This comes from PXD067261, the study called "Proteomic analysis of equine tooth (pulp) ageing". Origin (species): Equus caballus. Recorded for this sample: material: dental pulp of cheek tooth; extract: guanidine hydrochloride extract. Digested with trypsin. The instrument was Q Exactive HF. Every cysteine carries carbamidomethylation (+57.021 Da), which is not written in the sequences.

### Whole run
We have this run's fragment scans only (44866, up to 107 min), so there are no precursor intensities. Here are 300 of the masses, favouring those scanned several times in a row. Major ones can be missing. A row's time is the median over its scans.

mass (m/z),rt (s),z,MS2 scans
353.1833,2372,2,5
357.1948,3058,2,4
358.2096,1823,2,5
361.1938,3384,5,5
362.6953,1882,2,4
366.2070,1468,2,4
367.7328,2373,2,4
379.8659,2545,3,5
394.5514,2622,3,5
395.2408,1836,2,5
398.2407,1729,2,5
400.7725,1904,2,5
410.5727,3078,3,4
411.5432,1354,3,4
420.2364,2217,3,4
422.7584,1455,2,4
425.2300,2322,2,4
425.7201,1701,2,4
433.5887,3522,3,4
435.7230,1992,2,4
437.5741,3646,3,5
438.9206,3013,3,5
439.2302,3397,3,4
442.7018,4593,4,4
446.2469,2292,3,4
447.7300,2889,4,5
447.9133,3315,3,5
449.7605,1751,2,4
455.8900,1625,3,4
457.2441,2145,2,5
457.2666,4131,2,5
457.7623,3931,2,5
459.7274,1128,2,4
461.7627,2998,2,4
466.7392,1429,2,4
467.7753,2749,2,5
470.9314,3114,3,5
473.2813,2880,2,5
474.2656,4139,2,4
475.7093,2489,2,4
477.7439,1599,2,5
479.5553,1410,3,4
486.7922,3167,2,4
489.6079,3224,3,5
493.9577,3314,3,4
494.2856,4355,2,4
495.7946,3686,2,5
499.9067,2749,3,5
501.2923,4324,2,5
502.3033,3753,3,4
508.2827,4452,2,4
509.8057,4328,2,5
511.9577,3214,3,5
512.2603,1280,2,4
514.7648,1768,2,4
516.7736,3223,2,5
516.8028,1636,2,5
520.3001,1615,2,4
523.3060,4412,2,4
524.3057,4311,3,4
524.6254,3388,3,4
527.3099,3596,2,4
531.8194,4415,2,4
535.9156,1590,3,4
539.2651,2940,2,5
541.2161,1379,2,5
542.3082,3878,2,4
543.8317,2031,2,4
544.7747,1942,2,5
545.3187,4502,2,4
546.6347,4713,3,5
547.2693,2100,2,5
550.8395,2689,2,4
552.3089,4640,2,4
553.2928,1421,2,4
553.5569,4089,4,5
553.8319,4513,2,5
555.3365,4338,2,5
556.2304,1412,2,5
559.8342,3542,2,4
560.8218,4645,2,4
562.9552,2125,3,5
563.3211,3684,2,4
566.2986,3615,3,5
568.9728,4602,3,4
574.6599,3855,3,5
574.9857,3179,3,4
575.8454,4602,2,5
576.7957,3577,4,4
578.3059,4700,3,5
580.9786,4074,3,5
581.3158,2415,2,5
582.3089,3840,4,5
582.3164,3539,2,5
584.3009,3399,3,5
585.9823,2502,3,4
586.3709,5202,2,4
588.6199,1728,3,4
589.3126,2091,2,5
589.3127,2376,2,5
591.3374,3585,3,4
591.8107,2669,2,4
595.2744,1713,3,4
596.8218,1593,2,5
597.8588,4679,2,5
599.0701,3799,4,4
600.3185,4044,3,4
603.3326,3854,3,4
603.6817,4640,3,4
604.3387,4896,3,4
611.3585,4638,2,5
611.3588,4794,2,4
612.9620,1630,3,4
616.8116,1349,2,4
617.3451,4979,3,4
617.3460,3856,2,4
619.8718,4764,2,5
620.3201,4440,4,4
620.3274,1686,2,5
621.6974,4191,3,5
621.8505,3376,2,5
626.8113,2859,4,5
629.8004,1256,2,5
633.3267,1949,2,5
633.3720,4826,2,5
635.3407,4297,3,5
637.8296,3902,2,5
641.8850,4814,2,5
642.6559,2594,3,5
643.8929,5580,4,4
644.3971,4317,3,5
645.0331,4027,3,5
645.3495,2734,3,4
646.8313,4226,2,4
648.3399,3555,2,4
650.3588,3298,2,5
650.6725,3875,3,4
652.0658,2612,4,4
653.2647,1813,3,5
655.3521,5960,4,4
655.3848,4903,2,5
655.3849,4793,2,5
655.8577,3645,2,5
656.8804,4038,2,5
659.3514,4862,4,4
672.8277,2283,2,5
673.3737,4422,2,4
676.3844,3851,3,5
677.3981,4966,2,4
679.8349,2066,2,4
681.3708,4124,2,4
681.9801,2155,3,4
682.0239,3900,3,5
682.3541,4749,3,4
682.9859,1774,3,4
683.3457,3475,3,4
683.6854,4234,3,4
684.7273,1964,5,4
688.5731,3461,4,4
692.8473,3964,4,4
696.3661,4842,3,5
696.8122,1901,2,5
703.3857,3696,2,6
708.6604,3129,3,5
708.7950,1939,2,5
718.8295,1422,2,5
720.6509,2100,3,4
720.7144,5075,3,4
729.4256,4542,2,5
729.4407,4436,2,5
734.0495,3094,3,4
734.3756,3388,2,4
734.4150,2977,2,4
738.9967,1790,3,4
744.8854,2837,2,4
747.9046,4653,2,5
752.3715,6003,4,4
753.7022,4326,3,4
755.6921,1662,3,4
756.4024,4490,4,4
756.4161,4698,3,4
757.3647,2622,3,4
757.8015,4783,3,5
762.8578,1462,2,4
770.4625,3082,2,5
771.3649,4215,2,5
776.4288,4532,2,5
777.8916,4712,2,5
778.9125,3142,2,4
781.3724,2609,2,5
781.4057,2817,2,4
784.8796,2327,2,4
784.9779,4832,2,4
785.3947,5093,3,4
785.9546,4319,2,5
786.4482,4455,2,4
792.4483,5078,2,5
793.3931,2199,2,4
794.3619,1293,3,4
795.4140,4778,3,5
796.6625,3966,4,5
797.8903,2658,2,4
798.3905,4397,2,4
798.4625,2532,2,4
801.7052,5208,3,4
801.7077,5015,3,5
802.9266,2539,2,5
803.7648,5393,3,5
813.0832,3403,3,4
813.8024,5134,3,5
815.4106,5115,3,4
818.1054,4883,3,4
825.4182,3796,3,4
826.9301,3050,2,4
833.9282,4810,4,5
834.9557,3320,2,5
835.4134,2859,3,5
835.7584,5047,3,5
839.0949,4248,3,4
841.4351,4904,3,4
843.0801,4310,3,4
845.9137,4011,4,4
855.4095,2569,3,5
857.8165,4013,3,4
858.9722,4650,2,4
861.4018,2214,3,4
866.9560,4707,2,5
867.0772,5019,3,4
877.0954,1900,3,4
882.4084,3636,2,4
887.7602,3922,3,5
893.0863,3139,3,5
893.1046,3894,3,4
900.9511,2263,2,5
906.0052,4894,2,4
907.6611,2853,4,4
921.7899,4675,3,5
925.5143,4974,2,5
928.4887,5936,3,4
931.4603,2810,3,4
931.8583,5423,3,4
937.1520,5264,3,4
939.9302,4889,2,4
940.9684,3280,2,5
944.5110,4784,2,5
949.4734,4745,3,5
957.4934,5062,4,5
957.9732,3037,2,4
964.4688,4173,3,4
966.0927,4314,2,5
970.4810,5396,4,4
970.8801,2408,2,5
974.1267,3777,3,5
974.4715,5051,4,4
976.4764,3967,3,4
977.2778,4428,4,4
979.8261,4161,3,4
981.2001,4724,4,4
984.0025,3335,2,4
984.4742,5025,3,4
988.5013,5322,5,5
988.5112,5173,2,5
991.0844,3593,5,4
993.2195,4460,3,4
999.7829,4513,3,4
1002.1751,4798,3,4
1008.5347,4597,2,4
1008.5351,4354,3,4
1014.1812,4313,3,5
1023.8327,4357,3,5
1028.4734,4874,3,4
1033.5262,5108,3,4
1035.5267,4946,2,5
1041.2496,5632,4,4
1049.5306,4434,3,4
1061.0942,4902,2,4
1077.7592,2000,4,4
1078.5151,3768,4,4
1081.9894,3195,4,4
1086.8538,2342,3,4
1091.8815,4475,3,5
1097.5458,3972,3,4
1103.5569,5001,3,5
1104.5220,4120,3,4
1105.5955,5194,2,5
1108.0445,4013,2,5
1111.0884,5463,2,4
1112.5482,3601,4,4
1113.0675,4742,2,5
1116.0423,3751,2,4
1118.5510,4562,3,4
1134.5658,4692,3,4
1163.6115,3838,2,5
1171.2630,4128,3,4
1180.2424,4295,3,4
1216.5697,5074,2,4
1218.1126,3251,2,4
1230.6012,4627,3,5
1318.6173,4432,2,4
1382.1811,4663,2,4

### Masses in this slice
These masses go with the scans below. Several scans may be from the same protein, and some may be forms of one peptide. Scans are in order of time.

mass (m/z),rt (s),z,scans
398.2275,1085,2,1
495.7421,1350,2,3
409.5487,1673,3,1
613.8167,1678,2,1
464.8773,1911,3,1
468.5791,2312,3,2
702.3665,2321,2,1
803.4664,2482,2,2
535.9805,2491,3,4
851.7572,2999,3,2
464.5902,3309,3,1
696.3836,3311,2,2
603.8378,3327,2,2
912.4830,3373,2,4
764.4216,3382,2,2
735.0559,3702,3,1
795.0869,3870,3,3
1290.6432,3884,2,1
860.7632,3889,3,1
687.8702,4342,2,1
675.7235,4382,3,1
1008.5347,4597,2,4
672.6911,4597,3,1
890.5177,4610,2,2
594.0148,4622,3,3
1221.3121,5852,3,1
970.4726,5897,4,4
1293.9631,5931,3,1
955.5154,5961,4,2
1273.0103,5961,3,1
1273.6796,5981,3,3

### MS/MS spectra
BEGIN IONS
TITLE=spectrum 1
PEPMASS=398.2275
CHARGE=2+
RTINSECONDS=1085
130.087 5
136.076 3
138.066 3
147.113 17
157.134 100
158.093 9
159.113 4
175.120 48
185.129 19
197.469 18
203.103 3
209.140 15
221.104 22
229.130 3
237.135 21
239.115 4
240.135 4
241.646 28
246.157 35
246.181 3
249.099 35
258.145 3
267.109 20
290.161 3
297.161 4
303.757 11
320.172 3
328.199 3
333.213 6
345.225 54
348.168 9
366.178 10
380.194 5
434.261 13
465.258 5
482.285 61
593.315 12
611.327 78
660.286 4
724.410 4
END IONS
Assignment: ALEHVAR (99%)
From: Collagen alpha-3(VI) chain (COL6A3, A0A5F5PTP6)
Peak identities: {"a2": 157.13, "y1-NH3": 158.09, "y1": 175.12, "b2": 185.13, "internal HV-CO": 209.14, "y2-NH3": 229.13, "internal HV": 237.14, "internal EH-CO": 239.12, "y4^2+": 241.65, "y2": 246.16, "internal EH-H2O": 249.10, "internal EH": 267.11, "y5-H2O^2+": 297.16, "y3-NH3": 328.20, "y3": 345.23, "internal EHV-H2O": 348.17, "internal EHV": 366.18, "internal LEH": 380.19, "y4-NH3": 465.26, "y4": 482.29, "y5-H2O": 593.32, "y5": 611.33, "y6": 724.41}

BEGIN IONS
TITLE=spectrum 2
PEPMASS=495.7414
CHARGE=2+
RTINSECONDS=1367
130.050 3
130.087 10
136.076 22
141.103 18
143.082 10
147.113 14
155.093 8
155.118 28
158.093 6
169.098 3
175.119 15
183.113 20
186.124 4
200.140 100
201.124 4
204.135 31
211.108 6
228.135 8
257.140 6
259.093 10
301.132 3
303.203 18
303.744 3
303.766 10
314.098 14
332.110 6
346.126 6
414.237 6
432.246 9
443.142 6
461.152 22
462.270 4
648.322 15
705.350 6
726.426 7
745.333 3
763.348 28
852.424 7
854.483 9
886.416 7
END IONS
Assignment: NIDSEEVGK (99%)
From: Collagen alpha-3(VI) chain (COL6A3, A0A5F5PTP6)
Peak identities: {"y1-NH3": 130.09, "y1": 147.11, "y2-H2O": 186.12, "a2": 200.14, "y2": 204.14, "b2-NH3": 211.11, "b2": 228.14, "internal EE": 259.09, "y3": 303.20, "internal DSE-H2O": 314.10, "internal DSE": 332.11, "internal SEE": 346.13, "y4-H2O": 414.24, "y4": 432.25, "internal DSEE": 461.15, "y6": 648.32, "y7-H2O": 745.33, "y7": 763.35}

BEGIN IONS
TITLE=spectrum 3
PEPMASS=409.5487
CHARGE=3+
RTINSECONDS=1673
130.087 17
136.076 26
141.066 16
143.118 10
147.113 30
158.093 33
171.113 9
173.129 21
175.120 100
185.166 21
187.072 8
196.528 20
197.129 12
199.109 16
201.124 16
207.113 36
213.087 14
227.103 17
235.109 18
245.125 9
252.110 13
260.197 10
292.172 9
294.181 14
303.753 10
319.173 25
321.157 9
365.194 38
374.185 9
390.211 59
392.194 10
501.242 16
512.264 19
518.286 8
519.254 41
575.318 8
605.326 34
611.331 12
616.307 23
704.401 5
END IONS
Assignment: LNHFVPEAGSR (99%)
From: Collagen alpha-3(VI) chain (COL6A3, A0A5F5PTP6)
Peak identities: {"y1-NH3": 158.09, "y1": 175.12, "internal VP": 197.13, "internal PE-CO": 199.11, "internal PE": 227.10, "y2-NH3": 245.13, "internal NH": 252.11, "y3": 319.17, "b3": 365.19, "y4": 390.21, "y5-H2O": 501.24, "b4": 512.26, "y5": 519.25, "b5": 611.33, "y6": 616.31}

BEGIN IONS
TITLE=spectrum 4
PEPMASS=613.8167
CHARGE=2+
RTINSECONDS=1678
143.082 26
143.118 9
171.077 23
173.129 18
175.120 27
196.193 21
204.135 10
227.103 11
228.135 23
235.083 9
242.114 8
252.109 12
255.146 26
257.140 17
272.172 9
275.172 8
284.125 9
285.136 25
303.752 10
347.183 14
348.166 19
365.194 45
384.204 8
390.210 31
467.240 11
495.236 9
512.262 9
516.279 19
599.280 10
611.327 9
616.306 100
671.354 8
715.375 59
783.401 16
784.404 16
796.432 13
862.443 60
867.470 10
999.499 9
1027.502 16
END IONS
The same neutral mass as scan 3, in a different charge state and at about the same time. The peaks in common include scan 3's b3, b4, b5, y1, y4 and y6.
Assignment: LNHFVPEAGSR (90%)
From: Collagen alpha-3(VI) chain (COL6A3, A0A5F5PTP6)
Peak identities: {"y1": 175.12, "internal PE": 227.10, "b2": 228.14, "internal NH": 252.11, "internal HF-CO": 257.14, "internal HF": 285.14, "b3-H2O": 347.18, "b3-NH3": 348.17, "b3": 365.19, "internal HFV": 384.20, "y4": 390.21, "b4-NH3": 495.24, "b4": 512.26, "y6-NH3": 599.28, "b5": 611.33, "y6": 616.31, "y7": 715.38, "y8": 862.44, "y9": 999.50}

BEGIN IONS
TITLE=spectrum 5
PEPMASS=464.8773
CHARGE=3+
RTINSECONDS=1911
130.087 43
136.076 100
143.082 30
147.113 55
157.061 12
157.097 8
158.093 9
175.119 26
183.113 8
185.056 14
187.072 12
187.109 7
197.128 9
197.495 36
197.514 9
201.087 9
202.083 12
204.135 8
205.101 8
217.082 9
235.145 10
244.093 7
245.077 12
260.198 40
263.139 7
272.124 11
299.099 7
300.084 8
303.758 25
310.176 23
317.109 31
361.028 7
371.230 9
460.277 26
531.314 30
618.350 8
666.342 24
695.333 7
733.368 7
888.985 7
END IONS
Assignment: SNDEVDDSAAELK (99%)
From: Collagen alpha-3(VI) chain (COL6A3, A0A5F5PTP6)
Peak identities: {"y1-NH3": 130.09, "y1": 147.11, "b2-NH3": 185.06, "b2": 202.08, "y2": 260.20, "internal AAE": 272.12, "b3-H2O": 299.10, "b3-NH3": 300.08, "b3": 317.11, "y3-H2O": 371.23, "y4": 460.28, "y5": 531.31, "y6": 618.35, "y7": 733.37}

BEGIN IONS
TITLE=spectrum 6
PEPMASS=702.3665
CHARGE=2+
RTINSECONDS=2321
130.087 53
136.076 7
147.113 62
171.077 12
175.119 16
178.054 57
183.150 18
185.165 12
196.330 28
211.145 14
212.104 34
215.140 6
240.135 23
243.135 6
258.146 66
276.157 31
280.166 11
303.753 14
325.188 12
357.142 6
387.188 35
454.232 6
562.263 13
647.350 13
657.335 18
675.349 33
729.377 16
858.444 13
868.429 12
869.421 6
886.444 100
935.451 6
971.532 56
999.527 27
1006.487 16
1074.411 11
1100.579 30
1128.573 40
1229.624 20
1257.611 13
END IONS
Assignment: EFRELPNIEEK (99%)
From: Collagen alpha-3(VI) chain (COL6A3, A0A5F5PTP6)
Peak identities: {"y1-NH3": 130.09, "y1": 147.11, "internal LP-CO": 183.15, "internal LP": 211.15, "internal PN": 212.10, "internal EL-CO": 215.14, "internal EL": 243.14, "y2-H2O": 258.15, "y2": 276.16, "internal LPN": 325.19, "y3-H2O": 387.19, "internal ELPN": 454.23, "b4": 562.26, "a5": 647.35, "b5-H2O": 657.34, "b5": 675.35, "y6": 729.38, "a7": 858.44, "b7-H2O": 868.43, "b7-NH3": 869.42, "b7": 886.44, "a8": 971.53, "b8": 999.53, "a9": 1100.58, "b9": 1128.57, "a10": 1229.62, "b10": 1257.61}

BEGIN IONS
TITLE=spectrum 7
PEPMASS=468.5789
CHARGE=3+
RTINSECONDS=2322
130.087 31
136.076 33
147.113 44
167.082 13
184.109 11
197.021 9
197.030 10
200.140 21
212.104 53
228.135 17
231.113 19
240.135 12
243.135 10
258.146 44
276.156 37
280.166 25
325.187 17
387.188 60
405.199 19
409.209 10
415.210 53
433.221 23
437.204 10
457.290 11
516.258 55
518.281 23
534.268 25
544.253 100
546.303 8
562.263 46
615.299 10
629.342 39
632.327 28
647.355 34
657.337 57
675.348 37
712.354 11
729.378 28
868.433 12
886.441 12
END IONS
Same neutral mass as scan 6, in a different charge state and at about the same time. The peaks in common include scan 6's b4, b5, b7, y1, y2 and y6.
Assignment: EFRELPNIEEK (99%)
From: Collagen alpha-3(VI) chain (COL6A3, A0A5F5PTP6)
Peak identities: {"y1-NH3": 130.09, "y1": 147.11, "internal PN-CO": 184.11, "internal NI-CO": 200.14, "internal PN": 212.10, "internal NI": 228.14, "internal EL": 243.14, "y2-H2O": 258.15, "y2": 276.16, "internal LPN": 325.19, "y3-H2O": 387.19, "y3": 405.20, "b3-H2O": 415.21, "b3": 433.22, "y4": 518.28, "a4": 534.27, "b4-H2O": 544.25, "internal FREL": 546.30, "b4": 562.26, "y5-NH3": 615.30, "y5": 632.33, "a5": 647.36, "b5-H2O": 657.34, "b5": 675.35, "y6-NH3": 712.35, "y6": 729.38, "b7-H2O": 868.43, "b7": 886.44}

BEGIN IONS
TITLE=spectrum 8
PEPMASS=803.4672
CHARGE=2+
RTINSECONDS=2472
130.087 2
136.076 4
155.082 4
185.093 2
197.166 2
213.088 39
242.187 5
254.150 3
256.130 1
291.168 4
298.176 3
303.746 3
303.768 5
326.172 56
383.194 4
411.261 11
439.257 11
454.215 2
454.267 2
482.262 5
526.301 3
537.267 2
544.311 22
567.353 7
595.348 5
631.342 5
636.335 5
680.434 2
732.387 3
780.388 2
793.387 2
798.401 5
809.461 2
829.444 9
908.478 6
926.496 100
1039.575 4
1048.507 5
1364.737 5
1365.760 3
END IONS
Assignment: LKPDLLPPTSPGVGSK (99%)
From: Collagen alpha-3(VI) chain (COL6A3, A0A5F5PTP6)
Peak identities: {"y1-NH3": 130.09, "internal PG": 155.08, "internal SP": 185.09, "internal PD": 213.09, "b2": 242.19, "internal PGV": 254.15, "y3": 291.17, "internal PDL": 326.17, "internal PPTS": 383.19, "internal PDLL": 439.26, "b4": 454.27, "y6-H2O": 526.30, "internal PPTSPG": 537.27, "y6": 544.31, "b5": 567.35, "y7": 631.34, "b6": 680.43, "y8": 732.39, "y9": 829.44, "y10-H2O": 908.48, "y10": 926.50, "y11": 1039.58, "y14": 1364.74}

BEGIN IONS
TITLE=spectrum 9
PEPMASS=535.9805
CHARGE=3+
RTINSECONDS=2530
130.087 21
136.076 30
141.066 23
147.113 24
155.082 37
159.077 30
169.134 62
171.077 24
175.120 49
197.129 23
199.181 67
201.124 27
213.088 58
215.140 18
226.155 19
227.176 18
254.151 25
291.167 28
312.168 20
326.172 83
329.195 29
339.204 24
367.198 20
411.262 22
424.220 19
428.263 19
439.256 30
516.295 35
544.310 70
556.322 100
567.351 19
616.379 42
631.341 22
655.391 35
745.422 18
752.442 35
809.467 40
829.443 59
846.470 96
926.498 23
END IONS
The same neutral mass as scan 8, at another charge. Recurring here: scan 8's b5, y3, y6, y7, y9 and y10.
Assignment: LKPDLLPPTSPGVGSK (90%)
From: Collagen alpha-3(VI) chain (COL6A3, A0A5F5PTP6)
Peak identities: {"y1-NH3": 130.09, "y1": 147.11, "y3": 291.17, "y6": 544.31, "b5": 567.35, "y7": 631.34, "y9": 829.44, "y10": 926.50}

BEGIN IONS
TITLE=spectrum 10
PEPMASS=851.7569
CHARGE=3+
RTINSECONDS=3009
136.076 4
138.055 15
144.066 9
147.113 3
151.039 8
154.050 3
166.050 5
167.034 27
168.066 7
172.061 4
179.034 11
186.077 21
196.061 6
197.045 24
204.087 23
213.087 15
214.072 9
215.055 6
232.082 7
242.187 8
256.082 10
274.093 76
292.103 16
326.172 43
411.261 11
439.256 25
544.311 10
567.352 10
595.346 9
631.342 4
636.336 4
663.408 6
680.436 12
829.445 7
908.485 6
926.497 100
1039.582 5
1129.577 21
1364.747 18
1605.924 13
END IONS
Assignment: LKPDLLPPTSPGVGSK plus O-linked sugar of composition HexNAc1Hex1NeuAc2 (+947.323 Da), site not determined (90%)
From: Collagen alpha-3(VI) chain (COL6A3, A0A5F5PTP6)
Peak identities: {"HexNAc fragment": 138.06, "HexNAc fragment": 144.07, "y1": 147.11, "HexNAc-2H2O": 168.07, "HexNAc-H2O": 186.08, "HexNAc": 204.09, "internal PD": 213.09, "b2": 242.19, "NeuAc-H2O": 274.09, "NeuAc": 292.10, "internal PDL": 326.17, "internal PDLL": 439.26, "y6": 544.31, "b5": 567.35, "y7": 631.34, "b6-NH3": 663.41, "b6": 680.44, "y9": 829.45, "y10-H2O": 908.49, "y10": 926.50, "y11": 1039.58, "y14": 1364.75, "Y0": 1605.92}

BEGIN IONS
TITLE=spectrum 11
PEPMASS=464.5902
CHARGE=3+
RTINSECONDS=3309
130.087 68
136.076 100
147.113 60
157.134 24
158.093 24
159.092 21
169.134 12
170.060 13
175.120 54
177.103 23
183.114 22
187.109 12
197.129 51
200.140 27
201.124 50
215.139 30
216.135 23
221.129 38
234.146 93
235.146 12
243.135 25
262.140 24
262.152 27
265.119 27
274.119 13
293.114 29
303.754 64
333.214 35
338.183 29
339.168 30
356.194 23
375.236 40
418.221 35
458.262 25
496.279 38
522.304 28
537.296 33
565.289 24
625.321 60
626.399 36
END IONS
Assignment: QINIGGALEYVSK (99%)
From: Collagen alpha-3(VI) chain (COL6A3, A0A5F5PTP6)
Peak identities: {"y1-NH3": 130.09, "immonium Y": 136.08, "y1": 147.11, "y2-H2O": 216.14, "y2": 234.15, "y3": 333.21, "b3-H2O": 338.18, "b3-NH3": 339.17, "b3": 356.19, "y4": 496.28, "y5": 625.32}

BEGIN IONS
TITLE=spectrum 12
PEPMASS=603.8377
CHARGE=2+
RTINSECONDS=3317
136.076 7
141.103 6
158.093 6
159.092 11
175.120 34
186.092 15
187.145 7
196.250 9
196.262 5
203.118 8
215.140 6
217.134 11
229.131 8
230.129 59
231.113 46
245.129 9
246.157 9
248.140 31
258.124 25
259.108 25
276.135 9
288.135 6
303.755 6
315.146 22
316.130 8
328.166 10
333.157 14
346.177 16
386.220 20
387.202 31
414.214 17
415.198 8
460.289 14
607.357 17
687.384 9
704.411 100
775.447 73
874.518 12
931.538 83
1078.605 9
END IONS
Assignment: QFGVAPFTIAR (99%)
From: Collagen alpha-3(VI) chain (COL6A3, A0A5F5PTP6)
Peak identities: {"y1-NH3": 158.09, "y1": 175.12, "internal TI-CO": 187.15, "internal TI": 215.14, "internal PF-CO": 217.13, "y2-NH3": 229.13, "internal PF": 245.13, "y2": 246.16, "a2": 248.14, "b2-H2O": 258.12, "b2-NH3": 259.11, "b2": 276.14, "b3-H2O": 315.15, "b3-NH3": 316.13, "internal PFT-H2O": 328.17, "b3": 333.16, "internal PFT": 346.18, "b4-H2O": 414.21, "b4-NH3": 415.20, "y4": 460.29, "y5": 607.36, "y6-NH3": 687.38, "y6": 704.41, "y7": 775.45, "y8": 874.52, "y9": 931.54, "y10": 1078.61}

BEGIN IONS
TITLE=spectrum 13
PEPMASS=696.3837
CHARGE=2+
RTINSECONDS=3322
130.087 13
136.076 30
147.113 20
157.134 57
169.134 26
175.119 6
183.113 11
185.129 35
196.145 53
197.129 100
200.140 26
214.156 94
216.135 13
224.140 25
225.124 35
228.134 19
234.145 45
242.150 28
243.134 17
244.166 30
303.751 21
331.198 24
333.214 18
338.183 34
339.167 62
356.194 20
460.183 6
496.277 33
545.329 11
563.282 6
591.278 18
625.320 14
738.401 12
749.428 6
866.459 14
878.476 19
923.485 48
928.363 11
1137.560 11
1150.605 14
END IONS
Same neutral mass as scan 11, in a different charge state and at about the same time. Shared peaks include that scan's b3, y1, y2, y3, y4 and y5.
Assignment: QINIGGALEYVSK (99%)
From: Collagen alpha-3(VI) chain (COL6A3, A0A5F5PTP6)
Peak identities: {"y1-NH3": 130.09, "immonium Y": 136.08, "y1": 147.11, "internal AL-CO": 157.13, "internal AL": 185.13, "internal IN-CO": 200.14, "a2": 214.16, "y2-H2O": 216.14, "b2-H2O": 224.14, "b2-NH3": 225.12, "internal IN": 228.13, "y2": 234.15, "b2": 242.15, "internal LE": 243.13, "y3": 333.21, "b3-H2O": 338.18, "b3-NH3": 339.17, "b3": 356.19, "y4": 496.28, "y5": 625.32, "y6": 738.40, "b8-H2O": 749.43, "y8": 866.46, "b9-H2O": 878.48, "y9": 923.49, "y11": 1150.61}

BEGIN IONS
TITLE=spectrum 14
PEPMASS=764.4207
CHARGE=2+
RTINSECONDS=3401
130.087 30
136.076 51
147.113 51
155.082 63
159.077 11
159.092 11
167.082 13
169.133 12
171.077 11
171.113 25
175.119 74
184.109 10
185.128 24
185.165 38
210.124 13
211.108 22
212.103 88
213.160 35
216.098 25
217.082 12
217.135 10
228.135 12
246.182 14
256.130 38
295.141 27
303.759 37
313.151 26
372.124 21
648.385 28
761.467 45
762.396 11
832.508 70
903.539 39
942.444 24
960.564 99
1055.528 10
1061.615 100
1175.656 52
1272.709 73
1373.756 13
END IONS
Assignment: GPTPNTGAALNFVLR (99%)
From: Collagen alpha-3(VI) chain (COL6A3, A0A5F5PTP6)
Peak identities: {"b2": 155.08, "internal TG": 159.08, "y1": 175.12, "internal PN-CO": 184.11, "internal AL": 185.13, "internal VL-CO": 185.17, "internal PN": 212.10, "internal VL": 213.16, "internal NT": 216.10, "a3": 228.14, "b3": 256.13, "internal TPN-H2O": 295.14, "internal TPN": 313.15, "y5": 648.39, "y6": 761.47, "y7": 832.51, "y8": 903.54, "y9": 960.56, "y10": 1061.62, "y11": 1175.66, "y12": 1272.71, "y13": 1373.76}

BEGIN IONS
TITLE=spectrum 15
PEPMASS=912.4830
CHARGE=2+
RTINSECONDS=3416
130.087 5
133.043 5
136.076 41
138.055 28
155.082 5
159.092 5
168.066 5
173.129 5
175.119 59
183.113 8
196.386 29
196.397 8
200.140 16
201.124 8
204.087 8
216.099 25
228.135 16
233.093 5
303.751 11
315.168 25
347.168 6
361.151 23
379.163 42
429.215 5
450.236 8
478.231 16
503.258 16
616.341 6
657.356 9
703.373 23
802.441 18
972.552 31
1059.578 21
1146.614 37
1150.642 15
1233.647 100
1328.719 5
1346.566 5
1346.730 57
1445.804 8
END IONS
Assignment: YSQVISSSGIVSLGVGDR (99%)
From: Collagen alpha-3(VI) chain (COL6A3, A0A5F5PTP6)
Peak identities: {"immonium Y": 136.08, "internal IS-CO": 173.13, "y1": 175.12, "internal IS-H2O": 183.11, "internal QV-CO": 200.14, "internal IS": 201.12, "internal SQ": 216.10, "internal QV": 228.14, "b2-H2O": 233.09, "internal SQV": 315.17, "y3": 347.17, "b3-H2O": 361.15, "b3": 379.16, "y4-NH3": 429.22, "a4": 450.24, "b4": 478.23, "y5": 503.26, "y6": 616.34, "y7": 703.37, "y8": 802.44, "y10": 972.55, "y11": 1059.58, "y12": 1146.61, "y13": 1233.65, "y14-H2O": 1328.72, "y14": 1346.73, "y15": 1445.80}

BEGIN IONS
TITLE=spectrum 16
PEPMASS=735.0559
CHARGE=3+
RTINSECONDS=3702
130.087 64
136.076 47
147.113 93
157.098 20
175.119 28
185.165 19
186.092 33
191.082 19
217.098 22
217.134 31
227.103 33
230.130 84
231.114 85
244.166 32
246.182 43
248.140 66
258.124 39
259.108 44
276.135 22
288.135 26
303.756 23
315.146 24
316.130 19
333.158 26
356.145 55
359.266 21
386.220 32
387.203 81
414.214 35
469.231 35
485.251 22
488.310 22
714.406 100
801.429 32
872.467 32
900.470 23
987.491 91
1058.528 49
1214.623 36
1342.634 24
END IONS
Assignment: QFGVAPFTIARN[Deamidated]ADPEELVK (75%); else QFGVAPFTIARNADPEELVK at M+1 (10%)
From: Collagen alpha-3(VI) chain (COL6A3, A0A5F5PTP6)
Peak identities (top candidate): {"y1-NH3": 130.09, "y1": 147.11, "internal GV": 157.10, "internal PE": 227.10, "y2": 246.18, "a2": 248.14, "b2-H2O": 258.12, "b2-NH3": 259.11, "b2": 276.14, "b3-H2O": 315.15, "b3-NH3": 316.13, "b3": 333.16, "internal PEE": 356.15, "y3": 359.27, "b4-H2O": 414.21, "internal PEEL": 469.23, "b5-H2O": 485.25, "y4": 488.31, "y6": 714.41, "y8": 900.47}

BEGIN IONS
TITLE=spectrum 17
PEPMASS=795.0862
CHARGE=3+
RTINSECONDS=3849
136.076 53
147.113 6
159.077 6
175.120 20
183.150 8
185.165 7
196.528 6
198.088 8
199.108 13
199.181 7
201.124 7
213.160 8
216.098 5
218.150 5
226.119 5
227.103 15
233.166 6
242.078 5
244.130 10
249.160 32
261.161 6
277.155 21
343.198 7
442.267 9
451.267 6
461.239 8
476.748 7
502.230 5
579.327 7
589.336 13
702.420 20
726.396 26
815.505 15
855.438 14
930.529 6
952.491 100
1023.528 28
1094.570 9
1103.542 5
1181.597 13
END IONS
Assignment: KDVVFLIDGSQSAAPEFQYIR (99%)
From: Collagen alpha-3(VI) chain (COL6A3, A0A5F5PTP6)
Peak identities: {"immonium Y": 136.08, "internal SA": 159.08, "y1": 175.12, "internal SQ-H2O": 198.09, "internal SQ": 216.10, "b2-H2O": 226.12, "b2-NH3": 227.10, "internal FL-CO": 233.17, "b2": 244.13, "internal YI-CO": 249.16, "internal FL": 261.16, "internal YI": 277.16, "b3": 343.20, "b4": 442.27, "y3": 451.27, "internal DVVF": 461.24, "y7^2+": 476.75, "internal PEFQ": 502.23, "y4": 579.33, "b5": 589.34, "b6": 702.42, "y5": 726.40, "b7": 815.51, "y6": 855.44, "b8": 930.53, "y7": 952.49, "y8": 1023.53, "y9": 1094.57, "y10": 1181.60}

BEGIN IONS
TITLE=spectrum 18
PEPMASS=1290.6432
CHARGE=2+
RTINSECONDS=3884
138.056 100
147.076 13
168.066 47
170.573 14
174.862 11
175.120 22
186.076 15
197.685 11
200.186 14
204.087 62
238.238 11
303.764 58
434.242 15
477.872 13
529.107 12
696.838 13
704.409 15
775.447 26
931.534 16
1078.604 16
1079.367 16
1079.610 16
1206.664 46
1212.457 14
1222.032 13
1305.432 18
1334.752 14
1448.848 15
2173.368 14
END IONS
Compared with scan 12, this peptide measures about 1373.61 Da heavier. The peaks in common include that scan's y1, y6, y7, y9 and y10.
Assignment: SNDEVDDSAAELKQFGVAPFTIAR (90%)
From: Collagen alpha-3(VI) chain (COL6A3, A0A5F5PTP6)
Peak identities: {"y1": 175.12, "y6": 704.41, "y7": 775.45, "y9": 931.53, "y10": 1078.60, "y10 isotope": 1079.61, "y11": 1206.66, "y12": 1334.75}

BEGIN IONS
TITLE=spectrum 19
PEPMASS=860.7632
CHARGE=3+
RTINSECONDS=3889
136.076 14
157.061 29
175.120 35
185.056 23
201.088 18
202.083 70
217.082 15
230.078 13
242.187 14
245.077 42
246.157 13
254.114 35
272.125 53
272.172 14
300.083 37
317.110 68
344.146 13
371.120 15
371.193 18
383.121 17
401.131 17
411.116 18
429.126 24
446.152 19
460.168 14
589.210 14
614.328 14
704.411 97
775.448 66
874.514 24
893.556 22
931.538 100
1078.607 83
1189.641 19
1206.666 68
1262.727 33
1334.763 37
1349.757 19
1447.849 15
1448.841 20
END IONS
The same neutral mass as scan 18, at another charge and at about the same time. Recurring here: scan 18's y1, y6, y7, y9, y10, y11 and y12.
Assignment: SNDEVDDSAAELKQFGVAPFTIAR (99%)
From: Collagen alpha-3(VI) chain (COL6A3, A0A5F5PTP6)
Peak identities: {"y1": 175.12, "b2-NH3": 185.06, "internal AE": 201.09, "b2": 202.08, "internal DE-CO": 217.08, "internal ND": 230.08, "internal LK": 242.19, "internal DE": 245.08, "y2": 246.16, "internal AAE-H2O": 254.11, "internal AAE": 272.13, "b3-NH3": 300.08, "b3": 317.11, "internal DEV": 344.15, "b4-NH3": 429.13, "b4": 446.15, "y6": 704.41, "y7": 775.45, "y8": 874.51, "y9": 931.54, "y10": 1078.61, "y11-NH3": 1189.64, "y11": 1206.67, "y12": 1334.76, "y13": 1447.85, "y13 isotope": 1448.84}

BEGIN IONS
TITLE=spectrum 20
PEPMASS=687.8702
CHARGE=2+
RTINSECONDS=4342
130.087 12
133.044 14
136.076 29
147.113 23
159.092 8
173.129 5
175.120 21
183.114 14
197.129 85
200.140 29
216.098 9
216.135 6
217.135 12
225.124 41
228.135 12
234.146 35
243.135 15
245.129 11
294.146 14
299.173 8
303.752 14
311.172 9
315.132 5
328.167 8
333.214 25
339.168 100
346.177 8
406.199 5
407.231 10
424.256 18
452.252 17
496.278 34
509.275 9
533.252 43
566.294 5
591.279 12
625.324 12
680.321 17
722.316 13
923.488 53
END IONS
Against scan 11, the neutral mass is about 17.02 Da lighter. Shared peaks include scan 11's y1, y2, y3, y4 and y5. Moved by the same mass: scan 11's b3 to 339.17.
Assignment: [Gln->pyro-Glu]-QINIGGALEYVSK (99%)
From: Collagen alpha-3(VI) chain (COL6A3, A0A5F5PTP6)
Peak identities: {"y1-NH3": 130.09, "immonium Y": 136.08, "y1": 147.11, "a2": 197.13, "internal IN-CO": 200.14, "y2-H2O": 216.14, "b2": 225.12, "internal IN": 228.14, "y2": 234.15, "internal LE": 243.14, "internal IGGA": 299.17, "a3": 311.17, "y3": 333.21, "b3": 339.17, "internal LEY": 406.20, "a4": 424.26, "b4": 452.25, "y4": 496.28, "b5": 509.28, "b6": 566.29, "y5": 625.32, "y9": 923.49}

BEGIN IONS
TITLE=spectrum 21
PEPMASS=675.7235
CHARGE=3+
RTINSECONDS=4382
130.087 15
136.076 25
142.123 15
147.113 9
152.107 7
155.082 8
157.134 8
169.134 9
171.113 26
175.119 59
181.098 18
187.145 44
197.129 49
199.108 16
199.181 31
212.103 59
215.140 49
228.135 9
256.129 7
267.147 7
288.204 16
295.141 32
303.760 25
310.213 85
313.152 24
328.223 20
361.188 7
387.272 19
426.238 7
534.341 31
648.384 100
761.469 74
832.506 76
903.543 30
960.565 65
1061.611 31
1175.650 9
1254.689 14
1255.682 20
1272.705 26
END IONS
Against scan 14, this peptide measures about 497.32 Da heavier. The peaks in common include scan 14's y5, y6, y7, y8, y9, y10, y11 and y12.
Assignment: LTLLGGPTPNTGAALNFVLR (99%)
From: Collagen alpha-3(VI) chain (COL6A3, A0A5F5PTP6)
Peak identities: {"internal GP": 155.08, "internal LG": 171.11, "y1": 175.12, "internal PT-H2O": 181.10, "a2": 187.15, "b2-H2O": 197.13, "internal PT": 199.11, "internal PN": 212.10, "b2": 215.14, "internal LN": 228.14, "internal GPT": 256.13, "y2": 288.20, "internal TPN-H2O": 295.14, "b3-H2O": 310.21, "internal TPN": 313.15, "b3": 328.22, "internal NFV": 361.19, "y3": 387.27, "y4": 534.34, "y5": 648.38, "y6": 761.47, "y7": 832.51, "y8": 903.54, "y9": 960.57, "y10": 1061.61, "y11": 1175.65, "y12-H2O": 1254.69, "y12-NH3": 1255.68, "y12": 1272.71}

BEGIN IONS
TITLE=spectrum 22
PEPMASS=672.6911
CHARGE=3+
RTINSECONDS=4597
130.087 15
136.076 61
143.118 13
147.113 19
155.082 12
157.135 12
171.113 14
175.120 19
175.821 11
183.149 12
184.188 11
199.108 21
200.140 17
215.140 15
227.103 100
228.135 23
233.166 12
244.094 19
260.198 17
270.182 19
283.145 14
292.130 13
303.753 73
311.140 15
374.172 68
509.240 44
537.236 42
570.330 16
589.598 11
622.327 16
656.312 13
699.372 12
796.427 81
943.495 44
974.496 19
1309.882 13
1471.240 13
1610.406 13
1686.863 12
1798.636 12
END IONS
Assignment: IGVVQFSNEVFPEFYLK (99%)
From: Collagen alpha-3(VI) chain (COL6A3, A0A5F5PTP6)
Peak identities: {"y1-NH3": 130.09, "immonium Y": 136.08, "a2": 143.12, "y1": 147.11, "b2": 171.11, "y2": 260.20, "b3": 270.18, "internal FPE": 374.17, "internal PEFY": 537.24, "y4": 570.33, "y5": 699.37, "y6": 796.43, "y7": 943.50, "b9": 974.50}

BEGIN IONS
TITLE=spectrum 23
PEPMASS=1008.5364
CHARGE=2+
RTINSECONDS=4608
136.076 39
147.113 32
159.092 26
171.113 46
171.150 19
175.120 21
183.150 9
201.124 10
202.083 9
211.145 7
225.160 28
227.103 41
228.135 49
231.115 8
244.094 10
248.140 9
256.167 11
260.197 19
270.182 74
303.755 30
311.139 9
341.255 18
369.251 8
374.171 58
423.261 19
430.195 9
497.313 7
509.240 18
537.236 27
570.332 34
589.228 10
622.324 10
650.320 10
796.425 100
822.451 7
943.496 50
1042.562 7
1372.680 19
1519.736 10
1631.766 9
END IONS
The same neutral mass as scan 22, in a different charge state and at about the same time. Recurring here: that scan's b2, b3, y1, y2, y4, y6 and y7.
Assignment: IGVVQFSNEVFPEFYLK (99%)
From: Collagen alpha-3(VI) chain (COL6A3, A0A5F5PTP6)
Peak identities: {"immonium Y": 136.08, "y1": 147.11, "b2": 171.11, "internal SN": 202.08, "internal PE": 227.10, "internal VQ": 228.14, "internal NE": 244.09, "internal GVV": 256.17, "y2": 260.20, "b3": 270.18, "internal FY": 311.14, "a4": 341.26, "b4": 369.25, "internal FPE": 374.17, "y3": 423.26, "internal SNEV": 430.20, "b5": 497.31, "internal PEFY": 537.24, "y4": 570.33, "internal PEFYL": 650.32, "y6": 796.43, "y7": 943.50, "y8": 1042.56, "y11": 1372.68, "y12": 1519.74}

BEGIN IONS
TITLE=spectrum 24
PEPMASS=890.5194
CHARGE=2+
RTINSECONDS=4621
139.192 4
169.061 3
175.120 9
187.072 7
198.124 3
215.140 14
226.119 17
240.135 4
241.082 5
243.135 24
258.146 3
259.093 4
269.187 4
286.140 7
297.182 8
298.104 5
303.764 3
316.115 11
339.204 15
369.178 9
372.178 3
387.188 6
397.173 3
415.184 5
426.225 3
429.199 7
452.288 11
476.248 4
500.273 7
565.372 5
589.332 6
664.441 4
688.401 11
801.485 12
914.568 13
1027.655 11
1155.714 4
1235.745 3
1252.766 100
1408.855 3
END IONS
Assignment: IEEGVPQLLIVLTAER (99%)
From: Collagen alpha-3(VI) chain (COL6A3, A0A5F5PTP6)
Peak identities: {"internal EG-H2O": 169.06, "y1": 175.12, "internal EG": 187.07, "internal PQ-CO": 198.12, "a2": 215.14, "internal PQ": 226.12, "internal EE-H2O": 241.08, "b2": 243.14, "internal EE": 259.09, "internal EGV": 286.14, "internal EEG-H2O": 298.10, "internal EEG": 316.12, "internal PQL": 339.20, "b3": 372.18, "internal EEGV": 415.18, "b4": 429.20, "internal PQLL": 452.29, "y4": 476.25, "internal PQLLI": 565.37, "y5": 589.33, "internal PQLLIV": 664.44, "y6": 688.40, "y7": 801.49, "y8": 914.57, "y9": 1027.66, "y10": 1155.71, "y11-NH3": 1235.75, "y11": 1252.77, "y13": 1408.86}

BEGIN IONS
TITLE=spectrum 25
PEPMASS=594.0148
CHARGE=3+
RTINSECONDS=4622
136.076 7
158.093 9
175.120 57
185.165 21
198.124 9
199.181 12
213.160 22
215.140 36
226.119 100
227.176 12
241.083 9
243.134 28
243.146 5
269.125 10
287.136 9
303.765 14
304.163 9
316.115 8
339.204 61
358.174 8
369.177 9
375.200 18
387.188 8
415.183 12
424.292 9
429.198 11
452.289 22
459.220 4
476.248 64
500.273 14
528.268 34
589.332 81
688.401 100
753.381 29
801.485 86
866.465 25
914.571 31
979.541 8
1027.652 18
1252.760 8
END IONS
Same neutral mass as scan 24, at another charge and at about the same time. The peaks in common include scan 24's y1, y4, y5, y6, y7, y8, y9 and y11.
Assignment: IEEGVPQLLIVLTAER (99%)
From: Collagen alpha-3(VI) chain (COL6A3, A0A5F5PTP6)
Peak identities: {"y1-NH3": 158.09, "y1": 175.12, "internal IV-CO": 185.17, "internal PQ-CO": 198.12, "internal LL-CO": 199.18, "internal IV": 213.16, "a2": 215.14, "internal PQ": 226.12, "internal LL": 227.18, "b2": 243.13, "y2-NH3": 287.14, "y2": 304.16, "internal EEG": 316.12, "internal PQL": 339.20, "y3-NH3": 358.17, "y3": 375.20, "internal EEGV": 415.18, "b4": 429.20, "internal PQLL": 452.29, "y4-NH3": 459.22, "y4": 476.25, "a5": 500.27, "b5": 528.27, "y5": 589.33, "y6": 688.40, "b7": 753.38, "y7": 801.49, "b8": 866.47, "y8": 914.57, "b9": 979.54, "y9": 1027.65, "y11": 1252.76}

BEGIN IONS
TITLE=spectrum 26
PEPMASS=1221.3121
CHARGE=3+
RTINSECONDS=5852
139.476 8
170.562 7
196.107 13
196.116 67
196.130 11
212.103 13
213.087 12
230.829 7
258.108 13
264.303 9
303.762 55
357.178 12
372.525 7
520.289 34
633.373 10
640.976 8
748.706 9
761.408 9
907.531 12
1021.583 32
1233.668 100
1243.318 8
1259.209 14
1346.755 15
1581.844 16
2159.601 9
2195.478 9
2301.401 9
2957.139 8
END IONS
Assignment: EGAVPIGIGIGNADITEMQTISFIPDFAVAIPTFR at M+1 (55%)
From: Collagen alpha-3(VI) chain (COL6A3, A0A5F5PTP6), if the peptide is right
Peak identities: {"internal PD": 213.09, "b3": 258.11, "b4": 357.18, "y4": 520.29, "y5": 633.37, "b10": 907.53, "y9": 1021.58, "y11": 1233.67, "y12": 1346.76}

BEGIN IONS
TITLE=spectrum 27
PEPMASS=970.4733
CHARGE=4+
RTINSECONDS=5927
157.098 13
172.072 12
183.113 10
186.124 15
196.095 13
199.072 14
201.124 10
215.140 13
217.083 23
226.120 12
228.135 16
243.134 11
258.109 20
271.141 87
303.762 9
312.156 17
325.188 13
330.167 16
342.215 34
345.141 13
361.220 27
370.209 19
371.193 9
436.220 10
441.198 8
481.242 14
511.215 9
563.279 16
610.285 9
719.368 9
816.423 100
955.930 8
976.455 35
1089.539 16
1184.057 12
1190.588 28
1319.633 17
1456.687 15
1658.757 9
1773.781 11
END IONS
Assignment: VGNVQELSELSEQVLETLHDAMHETLCPGVSDVSR (90%)
From: Collagen alpha-3(VI) chain (COL6A3, A0A5F5PTP6)
Peak identities: {"b2": 157.10, "internal GN": 172.07, "internal LS-H2O": 183.11, "internal SE-H2O": 199.07, "internal LS": 201.12, "internal TL": 215.14, "internal SE": 217.08, "internal VQ": 228.14, "internal EL": 243.13, "internal QE": 258.11, "b3": 271.14, "internal ELS-H2O": 312.16, "internal ELS": 330.17, "a4": 342.22, "internal SEQ": 345.14, "y3": 361.22, "b4": 370.21, "internal QEL": 371.19, "b5-NH3": 481.24, "y5": 563.28, "b6-NH3": 610.29, "y7": 719.37, "y8": 816.42, "y17^2+": 955.93, "y9": 976.46, "y10": 1089.54, "y21^2+": 1184.06, "y11": 1190.59, "y12": 1319.63, "y13": 1456.69, "y15": 1658.76, "y16": 1773.78}

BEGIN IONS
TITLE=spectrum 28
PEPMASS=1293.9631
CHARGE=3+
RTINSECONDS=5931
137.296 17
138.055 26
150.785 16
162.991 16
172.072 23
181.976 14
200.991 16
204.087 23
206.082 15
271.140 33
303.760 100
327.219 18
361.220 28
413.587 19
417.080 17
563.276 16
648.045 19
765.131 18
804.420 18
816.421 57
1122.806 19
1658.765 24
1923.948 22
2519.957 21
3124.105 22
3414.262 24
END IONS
Assignment: VGNVQELSELSEQVLETLHDAMHETLCPGVSDVSR at M+1 (60%)
From: Collagen alpha-3(VI) chain (COL6A3, A0A5F5PTP6), if the peptide is right
Peak identities: {"b3": 271.14, "y3": 361.22, "y5": 563.28, "y8": 816.42, "y15": 1658.77}

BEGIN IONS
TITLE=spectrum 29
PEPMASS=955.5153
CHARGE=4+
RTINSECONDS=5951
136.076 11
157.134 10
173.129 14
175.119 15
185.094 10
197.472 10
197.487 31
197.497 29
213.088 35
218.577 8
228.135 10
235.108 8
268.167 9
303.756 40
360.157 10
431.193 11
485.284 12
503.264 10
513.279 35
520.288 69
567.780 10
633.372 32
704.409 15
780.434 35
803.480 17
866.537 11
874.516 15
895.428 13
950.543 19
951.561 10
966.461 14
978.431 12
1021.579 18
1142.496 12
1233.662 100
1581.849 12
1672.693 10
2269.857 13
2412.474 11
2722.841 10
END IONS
Assignment: REGAVPIGIGIGNADITEMQTISFIPDFAVAIPTFR at M+2 (85%)
From: Collagen alpha-3(VI) chain (COL6A3, A0A5F5PTP6)
Peak identities: {"y1": 175.12, "internal PD-CO": 185.09, "internal PD": 213.09, "internal GAV": 228.14, "internal SF": 235.11, "internal AVP": 268.17, "internal PDF": 360.16, "internal PDFA": 431.19, "a5": 485.28, "y4-NH3": 503.26, "b5": 513.28, "y4": 520.29, "y5": 633.37, "y6": 704.41, "b8": 780.43, "y7": 803.48, "y8": 874.52, "b10": 950.54, "y9": 1021.58, "y11": 1233.66}

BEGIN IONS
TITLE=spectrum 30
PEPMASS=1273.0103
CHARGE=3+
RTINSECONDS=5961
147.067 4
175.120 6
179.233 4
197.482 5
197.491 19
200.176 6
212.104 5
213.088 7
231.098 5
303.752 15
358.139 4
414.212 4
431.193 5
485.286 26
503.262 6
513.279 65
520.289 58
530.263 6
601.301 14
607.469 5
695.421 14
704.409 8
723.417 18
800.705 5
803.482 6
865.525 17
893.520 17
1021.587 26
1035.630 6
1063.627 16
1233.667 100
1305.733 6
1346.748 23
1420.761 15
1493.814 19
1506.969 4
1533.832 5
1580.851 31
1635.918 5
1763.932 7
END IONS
Assignment: REGAVPIGIGIGNADITEMQTISFIPDFAVAIPTFR (99%)
From: Collagen alpha-3(VI) chain (COL6A3, A0A5F5PTP6)
Peak identities: {"y1": 175.12, "internal PD": 213.09, "internal TE": 231.10, "internal GNAD": 358.14, "b4": 414.21, "internal PDFA": 431.19, "a5": 485.29, "y4-NH3": 503.26, "b5": 513.28, "y4": 520.29, "internal PDFAV": 530.26, "internal PDFAVA": 601.30, "a7": 695.42, "y6": 704.41, "b7": 723.42, "y7": 803.48, "a9": 865.53, "b9": 893.52, "y9": 1021.59, "a11": 1035.63, "b11": 1063.63, "y11": 1233.67, "b14": 1305.73, "y12": 1346.75, "b15": 1420.76, "y13": 1493.81, "b16": 1533.83, "y14": 1580.85, "b18": 1763.93}

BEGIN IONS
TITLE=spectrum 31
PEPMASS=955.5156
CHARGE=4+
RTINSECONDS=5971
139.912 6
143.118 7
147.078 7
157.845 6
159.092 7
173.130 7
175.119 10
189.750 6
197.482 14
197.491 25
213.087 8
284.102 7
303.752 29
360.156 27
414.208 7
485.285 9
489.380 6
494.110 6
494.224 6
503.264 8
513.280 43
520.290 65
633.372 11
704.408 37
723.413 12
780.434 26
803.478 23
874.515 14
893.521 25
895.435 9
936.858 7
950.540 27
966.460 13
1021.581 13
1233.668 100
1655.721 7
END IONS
Assignment: REGAVPIGIGIGNADITEMQTISFIPDFAVAIPTFR at M+2 (85%)
From: Collagen alpha-3(VI) chain (COL6A3, A0A5F5PTP6)
Peak identities: {"y1": 175.12, "internal PD": 213.09, "internal PDF": 360.16, "b4": 414.21, "a5": 485.29, "y4-NH3": 503.26, "b5": 513.28, "y4": 520.29, "y5": 633.37, "y6": 704.41, "b7": 723.41, "b8": 780.43, "y7": 803.48, "y8": 874.52, "b9": 893.52, "b10": 950.54, "y9": 1021.58, "y11": 1233.67}

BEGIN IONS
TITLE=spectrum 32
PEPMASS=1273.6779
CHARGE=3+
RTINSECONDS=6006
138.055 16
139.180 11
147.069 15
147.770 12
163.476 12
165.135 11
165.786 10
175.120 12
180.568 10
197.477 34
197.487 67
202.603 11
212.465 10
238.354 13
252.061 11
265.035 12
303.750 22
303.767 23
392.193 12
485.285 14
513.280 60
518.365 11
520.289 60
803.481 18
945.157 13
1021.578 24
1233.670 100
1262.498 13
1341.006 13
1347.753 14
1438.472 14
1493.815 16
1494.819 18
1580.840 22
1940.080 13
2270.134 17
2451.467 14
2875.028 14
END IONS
Assignment: REGAVPIGIGIGNADITEMQTISFIPDFAVAIPTFR at M+2 (55%)
From: Collagen alpha-3(VI) chain (COL6A3, A0A5F5PTP6), if the peptide is right
Peak identities: {"y1": 175.12, "a5": 485.29, "b5": 513.28, "y4": 520.29, "y7": 803.48, "y9": 1021.58, "y11": 1233.67, "y13": 1493.82, "y13 isotope": 1494.82, "y14": 1580.84}

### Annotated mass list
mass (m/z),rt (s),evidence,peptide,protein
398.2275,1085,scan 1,ALEHVAR,COL6A3
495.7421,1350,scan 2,NIDSEEVGK,COL6A3
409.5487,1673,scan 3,LNHFVPEAGSR,COL6A3
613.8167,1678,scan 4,LNHFVPEAGSR,COL6A3
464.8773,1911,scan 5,SNDEVDDSAAELK,COL6A3
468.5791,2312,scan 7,EFRELPNIEEK,COL6A3
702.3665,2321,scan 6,EFRELPNIEEK,COL6A3
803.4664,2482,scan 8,LKPDLLPPTSPGVGSK,COL6A3
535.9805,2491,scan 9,LKPDLLPPTSPGVGSK,COL6A3
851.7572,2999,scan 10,LKPDLLPPTSPGVGSK + O-linked sugar of composition HexNAc1Hex1NeuAc2 (+947.323 Da) (site open),COL6A3
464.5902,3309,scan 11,QINIGGALEYVSK,COL6A3
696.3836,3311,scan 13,QINIGGALEYVSK,COL6A3
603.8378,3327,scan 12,QFGVAPFTIAR,COL6A3
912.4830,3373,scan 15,YSQVISSSGIVSLGVGDR,COL6A3
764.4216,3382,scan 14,GPTPNTGAALNFVLR,COL6A3
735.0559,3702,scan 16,QFGVAPFTIARN[Deamidated]ADPEELVK (uncertain),COL6A3
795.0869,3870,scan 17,KDVVFLIDGSQSAAPEFQYIR,COL6A3
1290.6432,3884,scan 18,SNDEVDDSAAELKQFGVAPFTIAR,COL6A3
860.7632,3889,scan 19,SNDEVDDSAAELKQFGVAPFTIAR,COL6A3
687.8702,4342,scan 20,[Gln->pyro-Glu]-QINIGGALEYVSK,COL6A3
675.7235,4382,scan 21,LTLLGGPTPNTGAALNFVLR,COL6A3
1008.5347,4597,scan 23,IGVVQFSNEVFPEFYLK,COL6A3
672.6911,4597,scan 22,IGVVQFSNEVFPEFYLK,COL6A3
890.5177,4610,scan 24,IEEGVPQLLIVLTAER,COL6A3
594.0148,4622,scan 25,IEEGVPQLLIVLTAER,COL6A3
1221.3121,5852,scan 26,EGAVPIGIGIGNADITEMQTISFIPDFAVAIPTFR at M+1 (uncertain),"COL6A3, if the peptide is right"
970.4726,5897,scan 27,VGNVQELSELSEQVLETLHDAMHETLCPGVSDVSR,COL6A3
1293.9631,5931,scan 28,VGNVQELSELSEQVLETLHDAMHETLCPGVSDVSR at M+1 (uncertain),"COL6A3, if the peptide is right"
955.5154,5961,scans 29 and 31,REGAVPIGIGIGNADITEMQTISFIPDFAVAIPTFR at M+2,COL6A3
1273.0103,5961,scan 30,REGAVPIGIGIGNADITEMQTISFIPDFAVAIPTFR,COL6A3
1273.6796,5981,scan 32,REGAVPIGIGIGNADITEMQTISFIPDFAVAIPTFR at M+2 (uncertain),"COL6A3, if the peptide is right"

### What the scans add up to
- Scans 1, 2, 3, 4, 5, 6, 7, 8, 9, 10, 11, 12, 13, 14, 15, 16, 17, 18, 19, 20, 21, 22, 23, 24, 25, 27, 29, 30 and 31: 18 peptides of Collagen alpha-3(VI) chain (COL6A3, A0A5F5PTP6). These scans cover residues 1204-1223, 1234-1249, 1263-1298, 1322-1358, 1415-1427, 1454-1486, 1581-1597, 1625-1631, 1665-1682, 1704-1714, 1834-1844, 1886-1894 and 1905-1939 of its 3273 residues. Scans 26, 28 and 32 may belong here too.